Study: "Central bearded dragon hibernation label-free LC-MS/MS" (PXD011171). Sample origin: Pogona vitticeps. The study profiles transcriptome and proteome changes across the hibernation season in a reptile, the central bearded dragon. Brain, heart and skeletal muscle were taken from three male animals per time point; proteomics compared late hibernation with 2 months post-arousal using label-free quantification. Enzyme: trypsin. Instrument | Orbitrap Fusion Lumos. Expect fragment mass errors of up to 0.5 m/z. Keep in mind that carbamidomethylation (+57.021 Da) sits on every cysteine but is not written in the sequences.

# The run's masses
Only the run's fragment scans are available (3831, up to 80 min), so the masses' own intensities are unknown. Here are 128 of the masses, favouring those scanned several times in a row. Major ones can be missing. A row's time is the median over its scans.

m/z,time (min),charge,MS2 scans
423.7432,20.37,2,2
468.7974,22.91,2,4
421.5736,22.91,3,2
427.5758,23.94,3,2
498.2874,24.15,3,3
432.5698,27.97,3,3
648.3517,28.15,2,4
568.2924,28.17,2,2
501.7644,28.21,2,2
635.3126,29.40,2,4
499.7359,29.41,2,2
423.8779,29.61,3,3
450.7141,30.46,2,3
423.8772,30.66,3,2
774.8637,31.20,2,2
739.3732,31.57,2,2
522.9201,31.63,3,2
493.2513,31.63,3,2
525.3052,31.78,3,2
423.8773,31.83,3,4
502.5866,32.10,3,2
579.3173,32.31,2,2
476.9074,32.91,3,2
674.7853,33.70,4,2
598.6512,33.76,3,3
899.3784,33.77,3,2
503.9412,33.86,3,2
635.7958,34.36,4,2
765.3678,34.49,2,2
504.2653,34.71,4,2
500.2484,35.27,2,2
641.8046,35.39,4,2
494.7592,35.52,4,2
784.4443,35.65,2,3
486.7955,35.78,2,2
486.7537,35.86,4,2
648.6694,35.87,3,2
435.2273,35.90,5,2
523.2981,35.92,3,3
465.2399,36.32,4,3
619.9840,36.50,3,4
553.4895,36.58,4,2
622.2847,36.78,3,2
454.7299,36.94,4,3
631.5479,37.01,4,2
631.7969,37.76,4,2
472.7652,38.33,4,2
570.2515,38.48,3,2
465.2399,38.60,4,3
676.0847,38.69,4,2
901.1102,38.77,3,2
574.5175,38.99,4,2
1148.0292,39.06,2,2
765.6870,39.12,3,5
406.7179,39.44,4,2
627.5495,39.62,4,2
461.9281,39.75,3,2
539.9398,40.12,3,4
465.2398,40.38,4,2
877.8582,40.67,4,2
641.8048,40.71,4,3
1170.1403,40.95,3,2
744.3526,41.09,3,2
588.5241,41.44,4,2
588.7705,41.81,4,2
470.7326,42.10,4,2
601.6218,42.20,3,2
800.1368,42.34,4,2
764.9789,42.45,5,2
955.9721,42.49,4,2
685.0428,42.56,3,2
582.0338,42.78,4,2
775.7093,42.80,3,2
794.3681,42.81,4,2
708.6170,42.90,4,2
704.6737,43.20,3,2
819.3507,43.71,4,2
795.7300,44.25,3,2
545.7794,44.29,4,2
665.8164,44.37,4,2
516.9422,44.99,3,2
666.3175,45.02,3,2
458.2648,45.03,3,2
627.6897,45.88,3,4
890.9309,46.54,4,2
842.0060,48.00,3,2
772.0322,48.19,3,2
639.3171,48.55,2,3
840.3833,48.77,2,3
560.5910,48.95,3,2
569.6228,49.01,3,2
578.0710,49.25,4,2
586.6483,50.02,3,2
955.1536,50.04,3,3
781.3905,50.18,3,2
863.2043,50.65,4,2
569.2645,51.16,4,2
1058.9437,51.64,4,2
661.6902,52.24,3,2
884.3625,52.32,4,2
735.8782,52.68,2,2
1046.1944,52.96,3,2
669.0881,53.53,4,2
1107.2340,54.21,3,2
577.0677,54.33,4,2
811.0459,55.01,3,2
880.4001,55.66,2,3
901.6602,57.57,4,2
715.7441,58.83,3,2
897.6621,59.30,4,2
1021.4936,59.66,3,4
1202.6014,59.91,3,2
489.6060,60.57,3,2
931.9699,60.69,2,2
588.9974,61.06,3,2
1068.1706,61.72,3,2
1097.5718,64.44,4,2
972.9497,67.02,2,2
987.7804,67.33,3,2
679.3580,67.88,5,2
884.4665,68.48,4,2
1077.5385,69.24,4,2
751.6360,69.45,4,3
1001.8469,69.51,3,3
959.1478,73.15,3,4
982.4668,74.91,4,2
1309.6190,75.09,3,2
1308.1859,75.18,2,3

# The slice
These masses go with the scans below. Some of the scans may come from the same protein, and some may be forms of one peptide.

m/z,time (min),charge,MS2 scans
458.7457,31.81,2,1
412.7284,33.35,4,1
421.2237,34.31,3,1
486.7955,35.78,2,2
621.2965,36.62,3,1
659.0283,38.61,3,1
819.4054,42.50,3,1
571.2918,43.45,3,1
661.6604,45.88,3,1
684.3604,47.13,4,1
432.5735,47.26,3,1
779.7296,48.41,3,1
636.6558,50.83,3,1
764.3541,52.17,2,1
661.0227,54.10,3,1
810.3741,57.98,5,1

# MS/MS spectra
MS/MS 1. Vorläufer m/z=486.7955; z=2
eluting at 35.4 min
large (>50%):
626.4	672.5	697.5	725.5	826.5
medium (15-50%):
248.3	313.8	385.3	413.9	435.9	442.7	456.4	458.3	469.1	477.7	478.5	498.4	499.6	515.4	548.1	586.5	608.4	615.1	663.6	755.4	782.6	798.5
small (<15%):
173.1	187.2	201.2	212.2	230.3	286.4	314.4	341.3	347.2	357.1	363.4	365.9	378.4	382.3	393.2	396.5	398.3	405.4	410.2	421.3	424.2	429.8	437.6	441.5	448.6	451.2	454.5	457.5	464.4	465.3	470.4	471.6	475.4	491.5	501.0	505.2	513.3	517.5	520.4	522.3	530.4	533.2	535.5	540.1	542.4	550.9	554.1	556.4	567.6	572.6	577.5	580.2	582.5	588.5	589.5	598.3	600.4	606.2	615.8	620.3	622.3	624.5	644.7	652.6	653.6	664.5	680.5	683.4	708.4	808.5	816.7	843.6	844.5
Peak assignments: b6 = 725.5, b5 = 626.4, b7 = 826.5, y2 = 248.3, b4 = 498.4, prec-H2O^2 = 477.7, b5-H2O = 608.4, b3 = 385.3, b7-H2O = 808.5, b6-NH3 = 708.4, y2-H2O = 230.3, y4 = 475.4, y3 = 347.2, y5 = 588.5
Top hit: RVEIQVTK (85%); else something unlisted (15%)
From: Septin-9 isoform X1 (SEPTIN9, A0A6J0T3T9)

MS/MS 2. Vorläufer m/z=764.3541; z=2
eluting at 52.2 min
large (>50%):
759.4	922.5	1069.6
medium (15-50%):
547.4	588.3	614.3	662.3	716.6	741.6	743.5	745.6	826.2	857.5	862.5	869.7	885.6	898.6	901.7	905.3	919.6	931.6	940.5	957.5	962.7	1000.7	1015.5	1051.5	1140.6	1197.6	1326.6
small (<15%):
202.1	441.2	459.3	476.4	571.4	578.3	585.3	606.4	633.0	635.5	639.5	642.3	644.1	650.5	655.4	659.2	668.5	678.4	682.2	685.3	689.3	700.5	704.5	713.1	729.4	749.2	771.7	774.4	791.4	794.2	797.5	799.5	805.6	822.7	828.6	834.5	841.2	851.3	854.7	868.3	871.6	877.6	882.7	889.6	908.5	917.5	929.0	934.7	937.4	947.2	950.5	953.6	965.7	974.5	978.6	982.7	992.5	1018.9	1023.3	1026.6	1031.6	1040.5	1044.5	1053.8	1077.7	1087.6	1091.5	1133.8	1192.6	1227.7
Peak assignments: y7 = 759.4, y9 = 1069.6, y8 = 922.5, y11 = 1197.6, y10 = 1140.6, y5 = 547.4, y6 = 662.3, b6-H2O = 588.3, y9-H2O = 1051.5, y12 = 1326.6, b5-H2O = 441.2, b6 = 606.4, a6 = 578.3, b2 = 202.1, b5 = 459.3
Top hit: SNEGAFYPDLTTGR (95%)
From: ferroxidase (CP, A0ABM5G3C7)

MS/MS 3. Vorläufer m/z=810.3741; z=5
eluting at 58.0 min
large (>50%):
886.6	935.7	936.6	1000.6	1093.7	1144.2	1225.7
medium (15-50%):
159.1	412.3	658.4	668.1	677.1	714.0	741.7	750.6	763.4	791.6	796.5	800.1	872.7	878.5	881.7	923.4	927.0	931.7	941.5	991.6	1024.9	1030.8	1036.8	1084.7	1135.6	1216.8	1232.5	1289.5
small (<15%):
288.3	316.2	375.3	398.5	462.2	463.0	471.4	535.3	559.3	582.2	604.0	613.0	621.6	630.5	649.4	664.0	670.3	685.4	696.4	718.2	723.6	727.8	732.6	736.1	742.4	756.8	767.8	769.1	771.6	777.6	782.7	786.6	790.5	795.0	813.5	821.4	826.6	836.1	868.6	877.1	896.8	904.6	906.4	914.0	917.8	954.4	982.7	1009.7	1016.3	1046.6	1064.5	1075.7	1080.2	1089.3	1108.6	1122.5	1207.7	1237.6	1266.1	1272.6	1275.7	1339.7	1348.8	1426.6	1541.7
Peak assignments: y18^2 = 1000.6, y19^2 = 1093.7, y21^2 = 1225.7, y16^2 = 886.6, y20^2 = 1144.2, y17^2 = 935.7, b13^2 = 750.6, b14^2 = 800.1, y12 = 1289.5, y18-H2O^2 = 991.6, b12^2 = 677.1, y11 = 1232.5, b8 = 941.5, b15^2 = 881.7, y13^2 = 714.0, b17^2 = 1024.9, y6 = 763.4, y10 or y20-NH3^2 = 1135.6, W immonium = 159.1, y27^3 = 1036.8, y7 = 878.5, b7-NH3 = 796.5, y17-H2O^2 = 927.0, y9 = 1064.5, y4 = 535.3, y14^2 = 771.6, y13 = 1426.6, b11^2 = 613.0, b6-H2O = 696.4, b7 = 813.5, y5 = 649.4, b8^2 = 471.4, y3 = 375.3, b11-NH3 = 1207.7, y12-NH3 = 1272.6, y23-H2O^2 = 1339.7, y9-H2O = 1046.6, y23^2 = 1348.8, y22-H2O^2 = 1266.1, y14 = 1541.7
Top hit: QKKDDVVQPGEQFVYTWEVTEDHGPAEGDNNCVTR (99%)
From: ferroxidase (CP, A0ABM5G3C7)

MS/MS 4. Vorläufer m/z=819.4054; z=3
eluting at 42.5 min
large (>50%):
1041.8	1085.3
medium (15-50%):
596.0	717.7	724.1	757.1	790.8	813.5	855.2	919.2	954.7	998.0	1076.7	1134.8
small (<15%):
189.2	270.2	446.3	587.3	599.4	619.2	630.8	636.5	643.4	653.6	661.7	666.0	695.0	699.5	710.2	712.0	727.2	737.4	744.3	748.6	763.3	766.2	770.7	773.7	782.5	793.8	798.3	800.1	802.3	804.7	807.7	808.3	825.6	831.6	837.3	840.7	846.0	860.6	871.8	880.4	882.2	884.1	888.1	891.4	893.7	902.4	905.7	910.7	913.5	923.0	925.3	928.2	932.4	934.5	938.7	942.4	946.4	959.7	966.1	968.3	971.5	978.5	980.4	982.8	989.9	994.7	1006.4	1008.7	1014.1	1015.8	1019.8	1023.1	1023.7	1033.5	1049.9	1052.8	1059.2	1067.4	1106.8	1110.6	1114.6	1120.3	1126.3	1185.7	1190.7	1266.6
Peak assignments: y20^2 = 1085.3, y19^2 = 1041.8, y21^3 = 757.1, y11^2 = 596.0, y20^3 = 724.1, y14^2 = 790.8, y21^2 = 1134.8, y18^2 = 998.0, y16^2 = 919.2, y15^2 = 855.2, prec-H2O^3 = 813.5, y17^2 = 954.7, y13^2 = 717.7, y19^3 = 695.0, b12 = 1266.6, b10-NH3 or b19^2 = 1006.4, b3-H2O = 270.2, y11 = 1190.7, b8 = 748.6, y8-NH3 = 902.4, y7 = 763.3, y4 = 446.3, b2 = 189.2, y12^2 = 653.6
Top hit: STVSSSAQKFQDLGTRTSESPSR (99%)
From: Septin-9 isoform X1 (SEPTIN9, A0A6J0T3T9)

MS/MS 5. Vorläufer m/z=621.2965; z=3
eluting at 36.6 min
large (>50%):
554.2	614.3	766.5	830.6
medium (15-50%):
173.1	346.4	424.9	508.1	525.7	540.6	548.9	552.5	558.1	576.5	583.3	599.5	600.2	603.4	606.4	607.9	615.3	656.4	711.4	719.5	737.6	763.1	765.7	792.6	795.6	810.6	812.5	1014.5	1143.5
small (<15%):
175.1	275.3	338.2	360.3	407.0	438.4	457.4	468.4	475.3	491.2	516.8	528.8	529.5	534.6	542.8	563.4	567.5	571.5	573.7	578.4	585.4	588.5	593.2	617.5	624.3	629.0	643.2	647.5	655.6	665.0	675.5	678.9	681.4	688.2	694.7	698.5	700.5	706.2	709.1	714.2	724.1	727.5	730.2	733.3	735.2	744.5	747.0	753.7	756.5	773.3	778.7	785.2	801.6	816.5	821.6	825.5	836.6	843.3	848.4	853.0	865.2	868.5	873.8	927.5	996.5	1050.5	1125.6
Peak assignments: y6 = 711.4, y7 = 812.5, b5 or y5-H2O = 606.4, y9 = 1014.5, y13^2 = 763.1, b9^2 = 525.7, y10 = 1143.5, b10^2 = 576.5, a2 = 173.1, b7^2 = 424.9, y5 = 624.3, b9 = 1050.5, y8 = 927.5, b4 = 475.3, y4 or b10-H2O^2 = 567.5, b7 = 848.4, b8^2 = 468.4, y10-H2O = 1125.6, y10-H2O^2 = 563.4, y11^2 = 629.0, b6^2 = 360.3, y3 = 438.4, y9-H2O = 996.5, y2 = 275.3, b3 = 338.2
Top hit: SLHHMIESDTSGEYKK (99%)
From: Annexin (ANXA6, A0A6J0UY67)

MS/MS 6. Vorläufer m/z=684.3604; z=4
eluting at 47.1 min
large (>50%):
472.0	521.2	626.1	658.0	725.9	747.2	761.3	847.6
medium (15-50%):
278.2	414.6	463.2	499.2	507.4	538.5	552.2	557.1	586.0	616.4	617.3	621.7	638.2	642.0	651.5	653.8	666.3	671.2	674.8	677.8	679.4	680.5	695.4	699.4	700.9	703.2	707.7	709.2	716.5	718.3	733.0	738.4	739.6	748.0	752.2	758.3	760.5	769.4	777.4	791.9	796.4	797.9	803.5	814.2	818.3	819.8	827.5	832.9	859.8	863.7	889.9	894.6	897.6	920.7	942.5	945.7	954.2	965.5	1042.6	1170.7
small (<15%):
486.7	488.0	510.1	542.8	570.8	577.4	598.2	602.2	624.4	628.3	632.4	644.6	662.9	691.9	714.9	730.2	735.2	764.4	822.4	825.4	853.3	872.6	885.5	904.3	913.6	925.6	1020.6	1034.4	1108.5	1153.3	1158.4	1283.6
Peak assignments: y12^2 = 747.2, y14^2 = 847.6, b8^2 = 472.0, b6 = 699.4, y16^2 = 954.2, b21^3 = 819.8, b11^2 = 621.7, y9 = 1170.7, b8 = 942.5, b7 = 827.5, b10^2 = 557.1, y8 = 1042.6, y2 = 278.2, b4 = 499.2, b5 = 628.3, y7 = 913.6, y10 = 1283.6
Top hit: LQRTEAKDVAEPLLQEHQQIEMK (99%)
From: Anion exchange protein (SLC4A1, A0ABM5GRM5)

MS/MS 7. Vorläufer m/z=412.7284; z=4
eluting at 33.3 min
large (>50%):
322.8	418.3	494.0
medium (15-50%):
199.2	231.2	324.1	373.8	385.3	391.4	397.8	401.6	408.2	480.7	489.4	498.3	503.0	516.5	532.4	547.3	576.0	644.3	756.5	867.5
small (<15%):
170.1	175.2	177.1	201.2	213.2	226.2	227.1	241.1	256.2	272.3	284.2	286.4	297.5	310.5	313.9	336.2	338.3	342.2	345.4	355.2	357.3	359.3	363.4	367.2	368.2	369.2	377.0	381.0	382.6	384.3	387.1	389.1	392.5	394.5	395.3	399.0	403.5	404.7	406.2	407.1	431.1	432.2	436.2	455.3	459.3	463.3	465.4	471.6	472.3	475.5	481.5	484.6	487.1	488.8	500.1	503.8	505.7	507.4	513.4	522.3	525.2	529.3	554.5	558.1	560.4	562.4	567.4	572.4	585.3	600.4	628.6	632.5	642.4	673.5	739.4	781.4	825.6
Peak assignments: b9-H2O^2 = 494.0, y6^2 = 322.8, y4 = 418.3, b3 = 385.3, y5 = 547.3, y6 = 644.3, b8 = 867.5, y11^2 = 576.0, b9^2 = 503.0, b4 = 498.3, y10^2 = 532.4, y7^2 = 391.4, y7 = 781.4, y5-H2O = 529.3, y1 = 175.2, b6 = 642.4, b2 = 256.2, y8^2 = 455.3, a3 = 357.3, b7 = 739.4, b5 = 585.3, y12^2 = 632.5, b3-H2O = 367.2
Top hit: RVELSGPKHPEGVSR (99%)
From: Septin-9 isoform X1 (SEPTIN9, A0A6J0T3T9)

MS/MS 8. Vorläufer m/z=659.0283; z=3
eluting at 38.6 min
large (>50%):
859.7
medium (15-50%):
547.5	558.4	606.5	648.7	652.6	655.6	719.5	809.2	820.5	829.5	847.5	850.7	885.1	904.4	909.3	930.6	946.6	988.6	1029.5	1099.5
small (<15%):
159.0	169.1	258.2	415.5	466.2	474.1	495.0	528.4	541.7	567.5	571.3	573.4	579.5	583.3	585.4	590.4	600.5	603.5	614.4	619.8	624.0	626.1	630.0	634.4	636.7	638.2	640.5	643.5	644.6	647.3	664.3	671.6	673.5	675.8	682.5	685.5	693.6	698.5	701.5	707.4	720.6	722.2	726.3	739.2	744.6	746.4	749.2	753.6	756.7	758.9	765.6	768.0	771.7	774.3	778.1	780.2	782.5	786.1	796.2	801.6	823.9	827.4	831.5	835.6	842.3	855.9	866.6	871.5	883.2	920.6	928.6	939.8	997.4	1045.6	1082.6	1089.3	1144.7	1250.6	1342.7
Peak assignments: y15^2 = 859.7, y14^2 = 809.2, y16^2 = 909.3, y8 = 946.6, y7 = 847.5, b9 = 930.6, y6 = 719.5, b10 = 1029.5, y7-H2O = 829.5, y12^2 or y6-H2O = 701.5, y9 = 1045.6, b15^2 = 801.6, y13^2 = 765.6, b13^2 = 693.6, b8 = 831.5, y10 = 1144.7, y5 = 590.4, y6 M+1 = 720.6, b3 = 258.2, y8-H2O = 928.6
Top hit: SAVTSQEKVVVQEESVKK (99%)
From: Titin (TTN, A0ABM5EUM0)

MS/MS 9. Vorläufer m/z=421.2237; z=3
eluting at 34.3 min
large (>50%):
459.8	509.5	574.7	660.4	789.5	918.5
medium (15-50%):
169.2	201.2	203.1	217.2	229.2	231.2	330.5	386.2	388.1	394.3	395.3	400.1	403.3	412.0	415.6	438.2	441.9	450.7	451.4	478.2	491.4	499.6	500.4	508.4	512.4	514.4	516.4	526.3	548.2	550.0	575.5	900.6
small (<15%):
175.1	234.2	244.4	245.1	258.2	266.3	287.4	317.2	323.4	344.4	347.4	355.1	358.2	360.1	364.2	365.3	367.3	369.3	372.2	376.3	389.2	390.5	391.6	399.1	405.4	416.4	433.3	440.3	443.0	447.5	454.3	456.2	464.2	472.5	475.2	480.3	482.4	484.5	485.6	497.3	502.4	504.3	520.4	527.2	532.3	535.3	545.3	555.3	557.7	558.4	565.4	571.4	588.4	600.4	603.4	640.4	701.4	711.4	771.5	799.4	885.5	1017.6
Peak assignments: y8 = 918.5, y9^2 = 509.5, y7 = 789.5, y10^2 = 574.7, y8^2 = 459.8, y6 = 660.4, a2 = 217.2, y7^2 = 395.3, y4 = 516.4, y3 = 388.1, y5 = 603.4, y1 = 175.1, y9 = 1017.6, b2 = 245.1
Top hit: IMVEEGSKNVR (99%)
From: Dihydrolipoamide acetyltransferase component of pyruvate dehydrogenase complex (PDHX, A0A6J0SUB9)

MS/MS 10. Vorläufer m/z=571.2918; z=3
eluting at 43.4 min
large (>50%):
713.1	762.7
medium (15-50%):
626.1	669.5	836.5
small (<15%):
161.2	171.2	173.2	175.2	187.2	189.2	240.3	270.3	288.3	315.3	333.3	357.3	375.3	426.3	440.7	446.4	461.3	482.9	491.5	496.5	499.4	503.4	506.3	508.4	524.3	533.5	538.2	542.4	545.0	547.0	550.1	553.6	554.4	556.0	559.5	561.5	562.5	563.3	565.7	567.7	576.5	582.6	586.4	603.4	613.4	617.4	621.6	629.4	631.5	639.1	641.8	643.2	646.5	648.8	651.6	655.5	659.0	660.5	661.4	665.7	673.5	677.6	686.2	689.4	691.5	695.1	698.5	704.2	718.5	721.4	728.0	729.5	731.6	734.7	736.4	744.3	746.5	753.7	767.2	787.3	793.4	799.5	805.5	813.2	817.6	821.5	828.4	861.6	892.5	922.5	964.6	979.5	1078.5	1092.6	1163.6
Compared with scan 4, the neutral mass is about 744.34 Da lighter. The peaks in common include scan 4's b2. Moved by the same mass, divided by the ion's charge: scan 4's y11 to 446.4 (y4 here), y15^2 to 482.9 (y8^2 here), y16^2 to 547.0 (y9^2 here), y17^2 to 582.6 (y10^2 here), y18^2 to 626.1 (y11^2 here).
Peak assignments: y13^2 = 713.1, y14^2 = 762.7, y12^2 = 669.5, y7 = 836.5, y11^2 = 626.1, y8 = 964.6, y4 = 446.4, y13-H2O^2 = 704.2, y6 = 689.4, prec-H2O^3 = 565.7, b3-H2O = 270.3, y10^2 = 582.6, y5 = 561.5, b2 = 189.2, y9 = 1092.6, a2 = 161.2, y9^2 = 547.0, y8^2 = 482.9, y3 = 333.3, b2-H2O = 171.2, y5 M+1 = 562.5, y15^2 = 813.2, b4 = 375.3, y10 = 1163.6, b3 = 288.3, b4-H2O = 357.3, y1 = 175.2
Top hit: STVSSSAQKFQDLGTR (99%)
From: Septin-9 isoform X1 (SEPTIN9, A0A6J0T3T9)

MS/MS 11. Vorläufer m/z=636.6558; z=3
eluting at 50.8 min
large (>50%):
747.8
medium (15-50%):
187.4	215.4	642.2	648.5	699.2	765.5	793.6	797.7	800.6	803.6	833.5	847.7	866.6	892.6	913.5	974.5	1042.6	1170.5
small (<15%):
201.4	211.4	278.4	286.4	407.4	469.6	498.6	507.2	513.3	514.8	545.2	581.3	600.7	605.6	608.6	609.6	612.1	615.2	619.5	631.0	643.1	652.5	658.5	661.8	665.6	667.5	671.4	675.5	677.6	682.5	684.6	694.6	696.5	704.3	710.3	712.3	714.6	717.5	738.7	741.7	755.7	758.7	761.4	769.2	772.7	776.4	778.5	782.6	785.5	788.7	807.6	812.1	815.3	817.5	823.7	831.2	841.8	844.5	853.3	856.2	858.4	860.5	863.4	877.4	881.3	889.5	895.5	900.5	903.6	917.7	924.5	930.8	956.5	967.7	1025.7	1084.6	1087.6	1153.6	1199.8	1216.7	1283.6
Against scan 6, this peptide measures about 826.47 Da lighter. The peaks in common include scan 6's y7, y8, y9, y10 and y14^2.
Peak assignments: y12^2 = 747.8, y14^2 = 847.7, y9 = 1170.5, y11^2 = 699.2, y8 = 1042.6, y7 = 913.5, b8 = 866.6, y6 = 776.4, y10 = 1283.6, y13^2 = 812.1, y7-H2O = 895.5
Top hit: DVAEPLLQEHQQIEMK (99%)
From: Anion exchange protein (SLC4A1, A0ABM5GRM5)

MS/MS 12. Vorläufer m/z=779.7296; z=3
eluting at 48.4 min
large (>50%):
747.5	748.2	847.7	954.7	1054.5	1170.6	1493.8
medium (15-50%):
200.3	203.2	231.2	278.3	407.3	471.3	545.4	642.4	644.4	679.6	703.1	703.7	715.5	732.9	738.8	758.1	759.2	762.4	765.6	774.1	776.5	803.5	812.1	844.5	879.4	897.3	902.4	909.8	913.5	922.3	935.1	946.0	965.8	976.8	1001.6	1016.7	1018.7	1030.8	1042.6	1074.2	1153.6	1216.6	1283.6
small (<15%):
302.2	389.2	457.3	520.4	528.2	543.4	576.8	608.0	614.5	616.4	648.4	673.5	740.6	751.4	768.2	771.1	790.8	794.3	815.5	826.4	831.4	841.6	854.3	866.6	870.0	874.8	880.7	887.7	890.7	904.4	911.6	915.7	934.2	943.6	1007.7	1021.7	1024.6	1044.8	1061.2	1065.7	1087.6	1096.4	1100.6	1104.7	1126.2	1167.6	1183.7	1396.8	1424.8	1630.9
Compared with scan 6, this peptide measures about 397.25 Da lighter. Shared peaks include that scan's y2, y7, y8, y9, y10, y12^2, y14^2 and y16^2. Shifted by that mass: scan 6's b5 to 231.2 (b2 here), b6 to 302.2 (b3 here), b8 to 545.4 (b5 here).
Peak assignments: y16^2 = 954.7, y18^2 or b10 = 1054.5, y14^2 = 847.7, y9 = 1170.6, y12^2 = 747.5, y12 = 1493.8, b8 = 844.5, b18^2 = 1030.8, y17^2 = 1018.7, y7 = 913.5, y8 = 1042.6, y15^2 = 897.3, prec-H2O^3 = 774.1, y10 = 1283.6, y2 = 278.3, y17^3 = 679.6, b16^2 = 909.8, y13^2 = 812.1, b2 = 231.2, y9-NH3 = 1153.6, b9^2 = 471.3, b6 = 644.4, y10^2 = 642.4, b5 = 545.4, y6 = 776.5, b7 = 715.5, y3 = 407.3, a2 = 203.2, y7^2 = 457.3, y8-H2O = 1024.6, b19^2 = 1096.4, b18-H2O^2 = 1021.7, b11 = 1167.6, b3 = 302.2, y4 = 520.4, y5 = 648.4, b10^2 or b5-NH3 = 528.2, b13 = 1424.8, b8-H2O = 826.4, y11 = 1396.8
Top hit: TEAKDVAEPLLQEHQQIEMK (99%)
From: Anion exchange protein (SLC4A1, A0ABM5GRM5)

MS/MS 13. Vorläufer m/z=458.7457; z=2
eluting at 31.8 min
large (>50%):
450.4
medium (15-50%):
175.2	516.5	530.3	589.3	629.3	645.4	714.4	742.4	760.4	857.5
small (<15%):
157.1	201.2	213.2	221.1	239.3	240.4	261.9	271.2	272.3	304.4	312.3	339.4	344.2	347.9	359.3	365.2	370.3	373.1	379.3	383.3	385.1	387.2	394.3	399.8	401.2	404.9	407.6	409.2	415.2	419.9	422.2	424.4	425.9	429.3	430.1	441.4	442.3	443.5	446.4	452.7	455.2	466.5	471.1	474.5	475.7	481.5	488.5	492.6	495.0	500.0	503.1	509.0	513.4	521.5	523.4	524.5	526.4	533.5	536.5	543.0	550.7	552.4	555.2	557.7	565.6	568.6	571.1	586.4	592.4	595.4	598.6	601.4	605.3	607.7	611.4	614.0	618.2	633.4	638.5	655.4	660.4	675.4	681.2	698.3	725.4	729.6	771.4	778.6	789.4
Peak assignments: b6 = 742.4, b5 = 629.3, y1 = 175.2, b4 = 530.3, y6 = 760.4, a6 = 714.4, y5 = 645.4, y4 = 516.5, y3 = 387.2, b3 = 401.2, y2-NH3 = 271.2, b5-H2O = 611.4, y3-NH3 = 370.3, b6-NH3 = 725.4, a3 = 373.1, y1-H2O = 157.1
Top hit: RDEEVLR (98%)
From: Titin (TTN, A0ABM5EUM0)

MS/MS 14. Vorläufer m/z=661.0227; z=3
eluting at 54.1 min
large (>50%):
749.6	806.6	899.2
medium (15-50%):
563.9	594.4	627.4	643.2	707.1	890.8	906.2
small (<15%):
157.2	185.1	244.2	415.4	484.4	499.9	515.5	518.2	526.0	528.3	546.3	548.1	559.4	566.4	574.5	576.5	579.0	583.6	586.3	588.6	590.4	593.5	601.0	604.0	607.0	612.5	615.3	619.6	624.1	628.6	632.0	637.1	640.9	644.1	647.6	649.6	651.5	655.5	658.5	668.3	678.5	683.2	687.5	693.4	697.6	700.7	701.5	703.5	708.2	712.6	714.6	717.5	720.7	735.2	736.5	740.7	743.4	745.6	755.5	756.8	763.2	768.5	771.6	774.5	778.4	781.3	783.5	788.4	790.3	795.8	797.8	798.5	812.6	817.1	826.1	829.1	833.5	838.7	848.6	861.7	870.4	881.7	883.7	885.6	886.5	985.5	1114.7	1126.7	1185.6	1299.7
Peak assignments: y14^2 = 749.6, y15^2 = 806.6, y17^2 = 899.2, y6 = 627.4, y8 = 886.5, a2 = 157.2, b2 = 185.1, y5 = 528.3, b8-H2O = 778.4, y16^2 = 870.4, y11 = 1185.6, y7 = 755.5, b16^2 = 812.6, y9 = 985.5, y12 = 1299.7, y11^2 = 593.5, y6 M+1 = 628.6, y4 = 415.4, y2 = 244.2, y13^2 = 700.7, y10 = 1114.7
Top hit: ALGQNPTNAEVMKVLGNPK (99%)
From: Calglandulin (MYL6, A0A6J0SXL8)

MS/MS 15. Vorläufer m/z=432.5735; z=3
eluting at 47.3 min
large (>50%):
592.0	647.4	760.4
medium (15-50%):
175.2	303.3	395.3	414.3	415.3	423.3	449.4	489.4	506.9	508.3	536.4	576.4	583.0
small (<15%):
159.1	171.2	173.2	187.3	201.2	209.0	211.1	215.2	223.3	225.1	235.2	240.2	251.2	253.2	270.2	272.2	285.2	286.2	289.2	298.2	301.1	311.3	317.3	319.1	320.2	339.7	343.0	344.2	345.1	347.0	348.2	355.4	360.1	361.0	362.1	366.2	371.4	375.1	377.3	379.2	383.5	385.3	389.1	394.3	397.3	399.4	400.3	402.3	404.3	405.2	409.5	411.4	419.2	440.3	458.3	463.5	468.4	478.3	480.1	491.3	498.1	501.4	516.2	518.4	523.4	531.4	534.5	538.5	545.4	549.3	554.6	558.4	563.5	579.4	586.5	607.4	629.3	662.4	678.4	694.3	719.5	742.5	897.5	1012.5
Peak assignments: y11^2 = 592.0, y6 = 647.4, y7 = 760.4, y5 = 576.4, y8^2 = 449.4, b5 = 536.4, y9^2 = 506.9, y1 = 175.2, a5 = 508.3, y4 = 489.4, y11-H2O^2 = 583.0, b8-H2O^2 or y11^3 = 395.3, y10^2 = 563.5, y9 = 1012.5, y8 = 897.5, b2 = 171.2, b8^2 = 404.3, y3 = 402.3, y5-H2O = 558.4, y2 = 289.2, b4 = 399.4
Top hit: LGIDHLASSINR (99%)
From: Heterogeneous nuclear ribonucleoprotein M isoform X2 (HNRNPM, A0A6J0SJE8)

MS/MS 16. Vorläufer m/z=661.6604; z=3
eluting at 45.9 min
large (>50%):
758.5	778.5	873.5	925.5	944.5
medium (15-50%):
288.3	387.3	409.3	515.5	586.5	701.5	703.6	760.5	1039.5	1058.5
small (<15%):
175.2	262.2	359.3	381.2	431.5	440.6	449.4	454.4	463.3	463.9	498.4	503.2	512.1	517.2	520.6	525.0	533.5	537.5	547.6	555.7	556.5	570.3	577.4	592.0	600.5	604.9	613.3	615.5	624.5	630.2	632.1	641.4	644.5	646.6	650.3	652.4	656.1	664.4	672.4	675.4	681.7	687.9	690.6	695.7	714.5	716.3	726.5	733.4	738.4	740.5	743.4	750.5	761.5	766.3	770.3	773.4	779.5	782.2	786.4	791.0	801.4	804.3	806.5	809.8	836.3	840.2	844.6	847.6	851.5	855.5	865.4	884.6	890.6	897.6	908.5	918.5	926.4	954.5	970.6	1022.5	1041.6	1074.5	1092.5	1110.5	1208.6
Peak assignments: y8 = 873.5, y7 = 758.5, b8 = 778.5, y9 = 944.5, b9 = 925.5, y5 = 586.5, y10 = 1058.5, y6 = 701.5, b8-H2O = 760.5, b10 = 1039.5, y4 = 515.5, b4 = 409.3, y3 = 387.3, y2 = 288.3, y10-NH3 = 1041.6, y8-H2O = 855.5, b10^2 = 520.6, b7 = 664.4, b9-NH3 = 908.5, b6 = 577.4, b9 M+1 = 926.4, b10-NH3 = 1022.5, b11 = 1110.5, y1 = 175.2, y4-NH3 = 498.4, y7-H2O = 740.5, b8 M+1 = 779.5, b9^2 = 463.3, b12-NH3 = 1208.6
Top hit: GTIHPASNFNADGDAQVLR (99%)
From: Annexin (ANXA6, A0A6J0UY67)

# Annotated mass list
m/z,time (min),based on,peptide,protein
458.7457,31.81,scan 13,RDEEVLR,TTN
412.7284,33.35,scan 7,RVELSGPKHPEGVSR,SEPTIN9
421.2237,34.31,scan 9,IMVEEGSKNVR,PDHX
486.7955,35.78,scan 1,RVEIQVTK,SEPTIN9
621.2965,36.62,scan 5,SLHHMIESDTSGEYKK,ANXA6
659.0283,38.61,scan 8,SAVTSQEKVVVQEESVKK,TTN
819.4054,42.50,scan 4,STVSSSAQKFQDLGTRTSESPSR,SEPTIN9
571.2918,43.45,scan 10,STVSSSAQKFQDLGTR,SEPTIN9
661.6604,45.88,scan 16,GTIHPASNFNADGDAQVLR,ANXA6
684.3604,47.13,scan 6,LQRTEAKDVAEPLLQEHQQIEMK,SLC4A1
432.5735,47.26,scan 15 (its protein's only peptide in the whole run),LGIDHLASSINR,HNRNPM (rests on one peptide)
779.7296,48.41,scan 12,TEAKDVAEPLLQEHQQIEMK,SLC4A1
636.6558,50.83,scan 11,DVAEPLLQEHQQIEMK,SLC4A1
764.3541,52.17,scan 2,SNEGAFYPDLTTGR,ferroxidase (A0ABM5G3C7)
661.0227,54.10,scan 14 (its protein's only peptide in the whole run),ALGQNPTNAEVMKVLGNPK,MYL6 (rests on one peptide)
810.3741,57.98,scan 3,QKKDDVVQPGEQFVYTWEVTEDHGPAEGDNNCVTR,ferroxidase (A0ABM5G3C7)

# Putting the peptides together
- Scans 1, 4, 7 and 10: 4 peptides of Septin-9 isoform X1 (SEPTIN9, A0A6J0T3T9). These scans cover residues 57-79, 95-109 and 195-202 of its 594 residues.
- Scans 2 and 3: 2 peptides of ferroxidase (CP, A0ABM5G3C7). These scans cover residues 131-179 of its 1061 residues.
- Scans 5 and 16: 2 peptides of Annexin (ANXA6, A0A6J0UY67). These scans cover residues 300-315 and 355-373 of its 673 residues.
- Scans 6, 11 and 12: 3 peptides of Anion exchange protein (SLC4A1, A0ABM5GRM5). These scans cover residues 248-270 of its 1017 residues.
- Scans 8 and 13: 2 peptides of Titin (TTN, A0ABM5EUM0). These scans cover residues 34549-34555 and 34912-34929 of its 35318 residues.